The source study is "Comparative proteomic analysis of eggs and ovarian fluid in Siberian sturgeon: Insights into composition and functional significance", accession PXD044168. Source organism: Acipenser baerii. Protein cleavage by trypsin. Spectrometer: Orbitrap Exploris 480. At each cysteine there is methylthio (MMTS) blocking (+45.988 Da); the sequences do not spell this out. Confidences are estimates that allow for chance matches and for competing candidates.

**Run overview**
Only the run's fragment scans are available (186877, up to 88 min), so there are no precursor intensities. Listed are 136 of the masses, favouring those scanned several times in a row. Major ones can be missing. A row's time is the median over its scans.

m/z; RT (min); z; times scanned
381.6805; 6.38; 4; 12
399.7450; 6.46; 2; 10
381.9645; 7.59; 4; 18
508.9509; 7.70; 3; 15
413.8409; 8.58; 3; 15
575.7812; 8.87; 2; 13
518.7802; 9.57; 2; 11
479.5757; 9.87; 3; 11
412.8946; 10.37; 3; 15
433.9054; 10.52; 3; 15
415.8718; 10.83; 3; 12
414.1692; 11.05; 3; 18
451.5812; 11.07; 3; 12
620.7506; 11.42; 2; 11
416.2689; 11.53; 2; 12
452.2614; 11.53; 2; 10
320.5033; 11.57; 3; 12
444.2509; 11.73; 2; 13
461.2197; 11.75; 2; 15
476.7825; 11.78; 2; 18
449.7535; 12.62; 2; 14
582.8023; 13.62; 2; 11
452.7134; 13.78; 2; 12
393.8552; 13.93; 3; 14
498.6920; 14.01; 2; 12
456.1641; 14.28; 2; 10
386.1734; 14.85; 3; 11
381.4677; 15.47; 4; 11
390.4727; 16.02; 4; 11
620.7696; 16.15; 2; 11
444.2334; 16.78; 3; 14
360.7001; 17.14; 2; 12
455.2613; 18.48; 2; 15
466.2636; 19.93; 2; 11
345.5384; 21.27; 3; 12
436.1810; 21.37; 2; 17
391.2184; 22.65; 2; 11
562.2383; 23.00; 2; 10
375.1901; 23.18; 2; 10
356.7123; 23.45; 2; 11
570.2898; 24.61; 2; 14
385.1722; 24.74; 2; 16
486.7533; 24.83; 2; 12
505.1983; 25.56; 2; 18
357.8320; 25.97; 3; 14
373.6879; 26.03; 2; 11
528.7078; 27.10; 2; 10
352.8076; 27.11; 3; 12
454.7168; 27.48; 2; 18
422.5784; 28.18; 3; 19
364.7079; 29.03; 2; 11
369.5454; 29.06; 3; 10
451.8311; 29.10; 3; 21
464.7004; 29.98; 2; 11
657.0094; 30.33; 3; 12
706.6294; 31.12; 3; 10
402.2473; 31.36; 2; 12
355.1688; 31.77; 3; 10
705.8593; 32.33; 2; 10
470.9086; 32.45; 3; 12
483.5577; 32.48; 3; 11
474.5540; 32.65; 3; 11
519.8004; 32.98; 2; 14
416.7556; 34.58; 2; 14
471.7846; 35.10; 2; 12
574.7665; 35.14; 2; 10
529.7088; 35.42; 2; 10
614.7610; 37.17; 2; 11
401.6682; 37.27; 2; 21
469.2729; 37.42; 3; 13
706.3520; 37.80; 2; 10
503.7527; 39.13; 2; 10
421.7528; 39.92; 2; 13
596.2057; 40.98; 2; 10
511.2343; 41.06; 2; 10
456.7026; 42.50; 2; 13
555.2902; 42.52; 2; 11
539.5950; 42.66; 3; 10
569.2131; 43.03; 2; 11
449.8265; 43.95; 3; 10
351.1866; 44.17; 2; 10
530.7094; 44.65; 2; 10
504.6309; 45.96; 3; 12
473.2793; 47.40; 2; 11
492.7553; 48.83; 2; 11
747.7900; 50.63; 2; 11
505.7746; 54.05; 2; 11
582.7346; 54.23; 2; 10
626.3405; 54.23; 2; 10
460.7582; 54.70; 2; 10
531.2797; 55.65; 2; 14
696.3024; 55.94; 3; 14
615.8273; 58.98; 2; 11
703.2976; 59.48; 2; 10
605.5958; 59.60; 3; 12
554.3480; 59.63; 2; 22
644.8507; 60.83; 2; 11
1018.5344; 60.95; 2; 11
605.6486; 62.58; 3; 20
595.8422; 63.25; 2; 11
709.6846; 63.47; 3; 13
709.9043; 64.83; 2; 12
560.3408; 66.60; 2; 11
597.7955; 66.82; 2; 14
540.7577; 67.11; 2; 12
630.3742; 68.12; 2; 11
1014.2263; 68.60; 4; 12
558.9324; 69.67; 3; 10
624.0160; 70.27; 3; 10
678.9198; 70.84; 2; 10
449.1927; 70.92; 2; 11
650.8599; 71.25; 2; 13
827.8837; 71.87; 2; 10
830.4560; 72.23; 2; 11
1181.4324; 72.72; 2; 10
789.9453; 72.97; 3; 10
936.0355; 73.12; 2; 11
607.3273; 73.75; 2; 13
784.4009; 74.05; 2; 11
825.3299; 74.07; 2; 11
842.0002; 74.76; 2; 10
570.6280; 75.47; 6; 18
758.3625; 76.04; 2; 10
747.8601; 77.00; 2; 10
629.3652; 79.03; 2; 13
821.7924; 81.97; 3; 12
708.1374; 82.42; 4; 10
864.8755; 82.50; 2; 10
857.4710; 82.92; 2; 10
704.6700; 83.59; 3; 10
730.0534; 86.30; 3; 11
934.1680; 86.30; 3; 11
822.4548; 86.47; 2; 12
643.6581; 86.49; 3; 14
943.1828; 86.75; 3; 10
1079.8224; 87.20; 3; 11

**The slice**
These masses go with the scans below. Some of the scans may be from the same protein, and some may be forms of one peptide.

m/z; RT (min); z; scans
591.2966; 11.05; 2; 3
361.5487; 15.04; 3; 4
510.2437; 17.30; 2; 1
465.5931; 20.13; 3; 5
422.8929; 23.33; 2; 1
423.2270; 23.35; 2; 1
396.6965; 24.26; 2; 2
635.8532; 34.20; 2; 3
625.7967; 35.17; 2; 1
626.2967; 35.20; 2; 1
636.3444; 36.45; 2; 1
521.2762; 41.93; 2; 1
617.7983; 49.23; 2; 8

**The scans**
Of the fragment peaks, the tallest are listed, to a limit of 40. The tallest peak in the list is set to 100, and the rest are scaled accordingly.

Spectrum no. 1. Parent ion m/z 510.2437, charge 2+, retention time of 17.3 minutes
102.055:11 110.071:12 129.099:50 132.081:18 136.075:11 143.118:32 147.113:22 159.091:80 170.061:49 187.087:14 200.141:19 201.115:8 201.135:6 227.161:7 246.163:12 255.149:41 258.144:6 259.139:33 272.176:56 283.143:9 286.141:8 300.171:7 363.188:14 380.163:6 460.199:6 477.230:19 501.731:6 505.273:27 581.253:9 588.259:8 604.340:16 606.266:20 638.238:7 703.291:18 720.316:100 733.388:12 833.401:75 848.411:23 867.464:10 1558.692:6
Match: WLNENSEK
Probability correct: 99%
Peak assignments: 720.316 = y_6, 159.091 = immonium W, 833.401 = y_7, 272.176 = a_2, 147.113 = y_1, 477.230 = y_4, 703.291 = y_6-NH3, 363.188 = y_3, 102.055 = immonium E, 588.259 = y_5-H2O, 300.171 = b_2, 460.199 = y_4-NH3, 258.144 = y_2-H2O, 501.731 = parent-NH3²⁺

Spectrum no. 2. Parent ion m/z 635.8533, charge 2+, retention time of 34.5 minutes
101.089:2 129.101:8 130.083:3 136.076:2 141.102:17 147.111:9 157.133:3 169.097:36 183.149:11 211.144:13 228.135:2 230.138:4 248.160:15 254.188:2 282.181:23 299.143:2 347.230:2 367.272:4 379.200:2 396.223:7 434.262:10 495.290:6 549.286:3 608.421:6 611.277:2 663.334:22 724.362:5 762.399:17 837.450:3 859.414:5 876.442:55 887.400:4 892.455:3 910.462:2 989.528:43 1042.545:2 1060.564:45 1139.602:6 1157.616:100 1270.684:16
Match: IPAINVNDSVTK
Probability correct: 99%
Peak assignments: 1157.616 = y_11, 876.442 = y_8, 1060.564 = y_10, 989.528 = y_9, 169.097 = int PA, 282.181 = b_3, 663.334 = y_6, 762.399 = y_7, 141.102 = int PA-CO, 248.160 = y_2, 211.144 = b_2, 183.149 = a_2, 434.262 = y_4, 147.111 = y_1, 129.101 = y_1-H2O, 396.223 = int PAIN, 495.290 = int PAINV, 1139.602 = y_11-H2O, 859.414 = y_8-NH3, 549.286 = y_5, 837.450 = b_8, 1042.545 = y_10-H2O, 254.188 = a_3, 347.230 = y_3, 228.135 = int IN

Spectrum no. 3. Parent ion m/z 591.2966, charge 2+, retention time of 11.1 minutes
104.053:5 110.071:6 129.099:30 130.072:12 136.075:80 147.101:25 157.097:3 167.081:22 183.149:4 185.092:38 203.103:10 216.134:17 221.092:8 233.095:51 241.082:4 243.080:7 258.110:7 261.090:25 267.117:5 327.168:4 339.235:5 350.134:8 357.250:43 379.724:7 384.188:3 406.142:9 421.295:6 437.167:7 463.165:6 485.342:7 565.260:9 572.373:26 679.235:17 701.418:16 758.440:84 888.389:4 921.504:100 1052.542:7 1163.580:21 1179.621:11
Match: EMYGESKPLK
Probability correct: 99%
Peak assignments: 921.504 = y_8, 758.440 = y_7, 136.075 = immonium Y, 233.095 = a_2, 357.250 = y_3, 572.373 = y_5, 261.090 = b_2, 216.134 = int SK, 679.235 = b_6-H2O, 701.418 = y_6, 406.142 = b_3-H2O, 350.134 = int YGE, 221.092 = int YG, 243.080 = b_2-H2O, 379.724 = y_7²⁺, 437.167 = int YGES, 1052.542 = y_9, 485.342 = y_4, 463.165 = b_4-H2O, 104.053 = immonium M

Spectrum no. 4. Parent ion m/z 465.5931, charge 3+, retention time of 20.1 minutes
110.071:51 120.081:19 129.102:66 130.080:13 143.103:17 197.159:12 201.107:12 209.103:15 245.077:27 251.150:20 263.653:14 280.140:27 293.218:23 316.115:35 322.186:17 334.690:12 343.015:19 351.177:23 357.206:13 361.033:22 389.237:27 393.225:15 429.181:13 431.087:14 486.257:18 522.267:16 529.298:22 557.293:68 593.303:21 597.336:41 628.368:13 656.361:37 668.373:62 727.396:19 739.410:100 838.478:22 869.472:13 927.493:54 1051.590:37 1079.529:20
Match: KLDEAVAAAHLEK
Probability correct: 99%
Peak assignments: 739.410 = y_7, 557.293 = b_5, 129.102 = y_1-H2O, 668.373 = y_6, 110.071 = immonium H, 597.336 = y_5, 656.361 = b_6, 316.115 = int DEA, 245.077 = int DE, 389.237 = y_3, 280.140 = int AAH, 351.177 = int AAAH, 529.298 = a_5, 838.478 = y_8, 251.150 = int HL, 727.396 = b_7, 486.257 = b_4, 322.186 = int AHL, 393.225 = int AAHL, 209.103 = int AH, 263.653 = y_4²⁺, 628.368 = a_6, 869.472 = b_9, 334.690 = y_6²⁺

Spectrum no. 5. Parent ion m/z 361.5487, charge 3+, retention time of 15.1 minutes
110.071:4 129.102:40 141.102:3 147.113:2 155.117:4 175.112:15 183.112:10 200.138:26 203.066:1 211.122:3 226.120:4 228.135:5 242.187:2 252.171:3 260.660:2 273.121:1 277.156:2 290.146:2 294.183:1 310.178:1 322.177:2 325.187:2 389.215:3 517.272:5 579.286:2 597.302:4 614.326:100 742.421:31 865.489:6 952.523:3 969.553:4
Match: INIKPQVDR
Probability correct: 99%
Peak assignments: 614.326 = y_5, 742.421 = y_6, 200.138 = a_2, 228.135 = b_2, 517.272 = y_4, 969.553 = y_8, 226.120 = int PQ, 597.302 = y_5-NH3, 389.215 = y_3, 952.523 = y_8-NH3, 325.187 = int PQV, 290.146 = y_2, 242.187 = int IK, 273.121 = y_2-NH3

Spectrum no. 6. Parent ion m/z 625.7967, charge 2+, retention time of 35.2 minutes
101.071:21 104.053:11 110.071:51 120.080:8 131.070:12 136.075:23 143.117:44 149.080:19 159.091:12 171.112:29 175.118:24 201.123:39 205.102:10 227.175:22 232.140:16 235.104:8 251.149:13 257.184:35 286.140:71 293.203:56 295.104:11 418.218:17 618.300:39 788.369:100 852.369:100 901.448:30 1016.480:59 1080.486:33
Match: VADISM[+15.9949]AEWGR
Probability correct: 99%
Peak assignments: 788.369 = y_7-CH4SO, 852.369 = y_7, 286.140 = b_3, 1016.480 = y_9-CH4SO, 143.117 = a_2, 618.300 = y_5, 201.123 = int IS, 1080.486 = y_9, 901.448 = y_8-CH4SO, 171.112 = b_2, 175.118 = y_1, 418.218 = y_3, 232.140 = y_2, 159.091 = immonium W, 104.053 = immonium M

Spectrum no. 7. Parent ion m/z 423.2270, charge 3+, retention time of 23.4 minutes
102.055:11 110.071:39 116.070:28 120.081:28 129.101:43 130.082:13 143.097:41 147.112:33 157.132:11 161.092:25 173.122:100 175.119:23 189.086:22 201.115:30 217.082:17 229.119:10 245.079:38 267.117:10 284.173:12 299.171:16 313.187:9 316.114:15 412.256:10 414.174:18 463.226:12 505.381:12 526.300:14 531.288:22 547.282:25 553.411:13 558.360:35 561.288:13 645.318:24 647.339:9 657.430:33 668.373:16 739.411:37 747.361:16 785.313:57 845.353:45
Match: LDEAVAAAHLEK isolated at M+1
Probability correct: 99%
Peak assignments: 129.101 = y_1-H2O, 110.071 = immonium H, 739.411 = y_7, 147.112 = y_1, 668.373 = y_6, 299.171 = y_5²⁺, 526.300 = y_4, 102.055 = immonium E, 229.119 = b_2

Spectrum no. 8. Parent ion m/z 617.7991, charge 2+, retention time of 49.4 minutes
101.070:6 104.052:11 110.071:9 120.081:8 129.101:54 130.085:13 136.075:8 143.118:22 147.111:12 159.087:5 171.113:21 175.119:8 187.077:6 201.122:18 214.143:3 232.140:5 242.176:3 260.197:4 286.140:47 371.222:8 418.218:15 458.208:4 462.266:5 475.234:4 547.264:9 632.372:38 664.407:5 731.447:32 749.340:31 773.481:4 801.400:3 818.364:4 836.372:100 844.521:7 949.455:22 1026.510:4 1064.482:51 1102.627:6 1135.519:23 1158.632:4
Relative to scan 6, this peptide measures about 16.00 Da lighter. Recurring here: that scan's b_2, b_3, y_1, y_2 and y_3. Shifted by that mass: scan 6's y_7 to 836.372, y_9 to 1064.482.
Match: VADISMAEWGR
Probability correct: 99%
Peak assignments: 836.372 = y_7, 1064.482 = y_9, 286.140 = b_3, 749.340 = y_6, 1135.519 = y_10, 949.455 = y_8, 143.118 = a_2, 171.113 = b_2, 201.122 = int IS, 418.218 = y_3, 104.052 = immonium M, 547.264 = y_4, 175.119 = y_1, 232.140 = y_2, 475.234 = y_8²⁺, 818.364 = y_7-H2O
Likely also present: MGSNLVGIVTSR, 2+, precursor 617.33. Ions: 462.266 = y_4, 632.372 = y_6, 844.521 = y_8, 1102.627 = y_11

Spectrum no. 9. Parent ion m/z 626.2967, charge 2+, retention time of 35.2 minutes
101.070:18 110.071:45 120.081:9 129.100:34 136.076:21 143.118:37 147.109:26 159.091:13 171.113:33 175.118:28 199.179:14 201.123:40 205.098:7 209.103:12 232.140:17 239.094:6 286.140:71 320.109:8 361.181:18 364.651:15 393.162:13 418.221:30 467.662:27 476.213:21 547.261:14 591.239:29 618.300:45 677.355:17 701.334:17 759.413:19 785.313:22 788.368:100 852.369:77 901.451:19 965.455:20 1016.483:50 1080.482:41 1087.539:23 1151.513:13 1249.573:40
Match: VADISM[+15.9949]AEWGR isolated at M+1
Probability correct: 99%
Peak assignments: 788.368 = y_7-CH4SO, 852.369 = y_7, 286.140 = b_3, 1016.483 = y_9-CH4SO, 618.300 = y_5, 1080.482 = y_9, 143.118 = a_2, 171.113 = b_2, 418.221 = y_3, 175.118 = y_1, 965.455 = y_8, 901.451 = y_8-CH4SO, 232.140 = y_2, 701.334 = y_6-CH4SO, 547.261 = y_4, 1151.513 = y_10, 159.091 = immonium W

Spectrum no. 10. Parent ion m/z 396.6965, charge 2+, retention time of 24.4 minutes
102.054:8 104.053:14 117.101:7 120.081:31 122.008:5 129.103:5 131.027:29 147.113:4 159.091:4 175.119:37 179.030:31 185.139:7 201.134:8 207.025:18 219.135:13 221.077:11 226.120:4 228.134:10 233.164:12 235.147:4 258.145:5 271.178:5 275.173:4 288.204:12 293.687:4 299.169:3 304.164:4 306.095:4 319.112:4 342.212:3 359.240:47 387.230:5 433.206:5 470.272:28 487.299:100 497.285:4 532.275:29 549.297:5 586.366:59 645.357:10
Match: GCVQALR
Probability correct: 99%
Peak assignments: 487.299 = y_4, 586.366 = y_5, 359.240 = y_3, 175.119 = y_1, 179.030 = a_2, 470.272 = y_4-NH3, 207.025 = b_2, 288.204 = y_2, 228.134 = int VQ, 271.178 = y_2-NH3, 293.687 = y_5²⁺, 306.095 = b_3, 342.212 = y_3-NH3, 299.169 = int VQA

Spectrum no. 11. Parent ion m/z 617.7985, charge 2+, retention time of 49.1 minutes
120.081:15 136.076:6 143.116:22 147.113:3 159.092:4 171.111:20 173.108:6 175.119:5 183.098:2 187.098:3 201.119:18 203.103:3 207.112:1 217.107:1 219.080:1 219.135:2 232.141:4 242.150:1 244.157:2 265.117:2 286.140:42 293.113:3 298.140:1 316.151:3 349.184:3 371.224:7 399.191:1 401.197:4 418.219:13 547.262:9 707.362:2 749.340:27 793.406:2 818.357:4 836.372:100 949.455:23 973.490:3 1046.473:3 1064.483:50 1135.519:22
The same precursor as scan 8 and at about the same time. Recurring here: scan 8's y_2, y_3, y_4, y_6, y_7, y_8, y_9 and y_10.
Match: VADISMAEWGR
Probability correct: 99%
Peak assignments: 836.372 = y_7, 1064.483 = y_9, 286.140 = b_3, 749.340 = y_6, 949.455 = y_8, 143.116 = a_2, 1135.519 = y_10, 171.111 = b_2, 418.219 = y_3, 547.262 = y_4, 175.119 = y_1, 232.141 = y_2, 818.357 = y_7-H2O, 401.197 = y_3-NH3, 159.092 = immonium W, 1046.473 = y_9-H2O, 316.151 = int DIS, 298.140 = int DIS-H2O, 219.080 = int SM

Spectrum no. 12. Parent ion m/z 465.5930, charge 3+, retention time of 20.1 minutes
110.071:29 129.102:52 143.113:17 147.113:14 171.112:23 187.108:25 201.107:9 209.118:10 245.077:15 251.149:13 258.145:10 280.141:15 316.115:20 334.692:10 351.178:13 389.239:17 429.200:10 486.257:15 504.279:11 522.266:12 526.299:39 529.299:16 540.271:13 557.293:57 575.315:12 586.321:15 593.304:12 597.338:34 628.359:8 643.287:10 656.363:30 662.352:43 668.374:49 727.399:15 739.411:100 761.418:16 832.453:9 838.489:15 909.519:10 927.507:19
The same precursor as scan 4 and at about the same time. The peaks in common include scan 4's b_6, b_7, y_3, y_5, y_6, y_6²⁺, y_7 and y_8.
Match: KLDEAVAAAHLEK
Probability correct: 99%
Peak assignments: 739.411 = y_7, 557.293 = b_5, 129.102 = y_1-H2O, 668.374 = y_6, 526.299 = y_4, 597.338 = y_5, 656.363 = b_6, 110.071 = immonium H, 171.112 = int AV, 316.115 = int DEA, 389.239 = y_3, 529.299 = a_5, 727.399 = b_7, 838.489 = y_8, 280.141 = int AAH, 486.257 = b_4, 245.077 = int DE, 147.113 = y_1, 540.271 = b_5-NH3, 351.178 = int AAAH, 251.149 = int HL, 334.692 = y_6²⁺, 429.200 = int LDEA, 258.145 = y_2-H2O, 909.519 = y_9

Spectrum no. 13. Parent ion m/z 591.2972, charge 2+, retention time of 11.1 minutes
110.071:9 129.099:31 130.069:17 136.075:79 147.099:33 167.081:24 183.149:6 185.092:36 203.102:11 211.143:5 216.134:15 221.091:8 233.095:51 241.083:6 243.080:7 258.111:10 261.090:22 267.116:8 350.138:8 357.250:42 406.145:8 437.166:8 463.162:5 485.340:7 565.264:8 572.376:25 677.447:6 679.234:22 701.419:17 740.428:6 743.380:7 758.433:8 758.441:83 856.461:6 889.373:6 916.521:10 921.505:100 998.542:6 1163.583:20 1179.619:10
Same precursor as scan 3 and at about the same time. Shared peaks include that scan's b_2, y_3, y_4, y_5, y_6, y_7 and y_8.
Match: EMYGESKPLK
Probability correct: 99%
Peak assignments: 921.505 = y_8, 758.441 = y_7, 136.075 = immonium Y, 233.095 = a_2, 357.250 = y_3, 572.376 = y_5, 261.090 = b_2, 679.234 = b_6-H2O, 701.419 = y_6, 216.134 = int SK, 350.138 = int YGE, 437.166 = int YGES, 221.091 = int YG, 406.145 = b_3-H2O, 243.080 = b_2-H2O, 485.340 = y_4, 740.428 = y_7-H2O, 183.149 = int PL-CO, 463.162 = b_4-H2O, 211.143 = int PL

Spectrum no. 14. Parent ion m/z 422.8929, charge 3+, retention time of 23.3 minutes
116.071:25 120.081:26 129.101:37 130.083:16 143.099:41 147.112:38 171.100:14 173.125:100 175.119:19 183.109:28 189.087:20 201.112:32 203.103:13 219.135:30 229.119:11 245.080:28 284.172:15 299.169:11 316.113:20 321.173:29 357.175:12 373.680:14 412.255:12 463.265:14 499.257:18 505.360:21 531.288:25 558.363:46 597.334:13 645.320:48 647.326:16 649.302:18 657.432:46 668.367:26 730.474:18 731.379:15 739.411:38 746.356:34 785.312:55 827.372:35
Against scan 12, this peptide measures about 128.10 Da lighter. The peaks in common include that scan's y_1, y_5, y_6 and y_7.
Match: LDEAVAAAHLEK
Probability correct: 90%
Peak assignments: 739.411 = y_7, 147.112 = y_1, 129.101 = y_1-H2O, 668.367 = y_6, 597.334 = y_5, 299.169 = y_5²⁺, 229.119 = b_2

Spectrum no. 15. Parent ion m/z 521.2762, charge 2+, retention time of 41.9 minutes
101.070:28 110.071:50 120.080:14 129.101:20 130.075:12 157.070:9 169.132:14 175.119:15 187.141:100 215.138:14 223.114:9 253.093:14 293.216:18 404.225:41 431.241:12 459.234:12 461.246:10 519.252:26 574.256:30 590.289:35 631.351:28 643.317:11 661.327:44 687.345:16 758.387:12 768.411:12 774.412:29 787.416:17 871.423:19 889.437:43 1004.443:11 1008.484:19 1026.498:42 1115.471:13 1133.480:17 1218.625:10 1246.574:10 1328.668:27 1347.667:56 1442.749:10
Match: no reliable match

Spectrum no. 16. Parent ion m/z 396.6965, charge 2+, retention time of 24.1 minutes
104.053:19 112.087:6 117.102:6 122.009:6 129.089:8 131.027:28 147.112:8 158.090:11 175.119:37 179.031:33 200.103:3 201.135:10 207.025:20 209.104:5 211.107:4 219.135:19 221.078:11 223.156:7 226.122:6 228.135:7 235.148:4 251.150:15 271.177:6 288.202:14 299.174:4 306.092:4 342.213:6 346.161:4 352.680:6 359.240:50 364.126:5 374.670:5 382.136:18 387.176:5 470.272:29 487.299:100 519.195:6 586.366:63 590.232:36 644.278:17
The same precursor as scan 10 and at about the same time. Shared peaks include that scan's b_2, b_3, y_1, y_2, y_3, y_4 and y_5.
Match: GCVQALR
Probability correct: 99%
Peak assignments: 487.299 = y_4, 586.366 = y_5, 359.240 = y_3, 175.119 = y_1, 179.031 = a_2, 470.272 = y_4-NH3, 207.025 = b_2, 288.202 = y_2, 158.090 = y_1-NH3, 228.135 = int VQ, 342.213 = y_3-NH3, 112.087 = immonium R-NH3, 271.177 = y_2-NH3, 306.092 = b_3, 299.174 = int VQA, 200.103 = int QA

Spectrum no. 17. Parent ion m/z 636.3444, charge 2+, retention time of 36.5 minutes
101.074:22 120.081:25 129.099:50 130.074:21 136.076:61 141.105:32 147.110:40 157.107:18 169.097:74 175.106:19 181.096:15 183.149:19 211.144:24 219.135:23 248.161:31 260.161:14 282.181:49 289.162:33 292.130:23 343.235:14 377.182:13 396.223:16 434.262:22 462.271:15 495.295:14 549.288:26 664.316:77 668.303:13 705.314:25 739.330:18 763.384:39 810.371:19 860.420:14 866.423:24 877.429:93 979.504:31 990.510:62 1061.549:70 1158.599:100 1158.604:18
Relative to scan 2, the neutral mass is about 0.98 Da heavier. The peaks in common include scan 2's b_2, b_3, y_2, y_4 and y_5. Shifted by that mass: scan 2's y_6 to 664.316, y_7 to 763.384, y_8 to 877.429, y_9 to 990.510, y_10 to 1061.549.
Match: IPAINVN[+0.9840]DSVTK
Probability correct: 99%
Peak assignments: 1158.599 = y_11, 877.429 = y_8, 664.316 = y_6, 169.097 = int PA, 1061.549 = y_10, 990.510 = y_9, 282.181 = b_3, 763.384 = y_7, 248.161 = y_2, 549.288 = y_5, 211.144 = b_2, 434.262 = y_4, 183.149 = a_2, 396.223 = int PAIN, 495.295 = int PAINV

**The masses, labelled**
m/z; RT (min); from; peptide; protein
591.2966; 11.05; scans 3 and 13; EMYGESKPLK; ahcy-a
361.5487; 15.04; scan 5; INIKPQVDR; ahcy-a
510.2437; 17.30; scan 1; WLNENSEK; ahcy-a
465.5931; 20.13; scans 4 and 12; KLDEAVAAAHLEK; ahcy-a
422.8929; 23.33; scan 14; LDEAVAAAHLEK; ahcy-a
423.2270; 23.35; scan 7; LDEAVAAAHLEK isolated at M+1; ahcy-a
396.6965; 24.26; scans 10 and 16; GCVQALR; ahcy-a
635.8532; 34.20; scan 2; IPAINVNDSVTK; ahcy-a
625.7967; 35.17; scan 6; VADISM[+15.9949]AEWGR; ahcy-a
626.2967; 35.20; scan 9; VADISM[+15.9949]AEWGR isolated at M+1; ahcy-a
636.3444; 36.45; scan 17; IPAINVN[+0.9840]DSVTK; ahcy-a
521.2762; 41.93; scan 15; unassigned; -
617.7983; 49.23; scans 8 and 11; VADISMAEWGR; ahcy-a

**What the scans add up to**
- Scans 1, 2, 3, 4, 5, 6, 7, 8, 9, 10, 11, 12, 13, 14, 16 and 17: 8 peptides of Adenosylhomocysteinase (ahcy-a, A0AAD8CVN4, Acipenser oxyrinchus). These scans cover residues 9-19, 37-46, 176-187, 228-234, 311-327 and 389-401 of its 432 residues.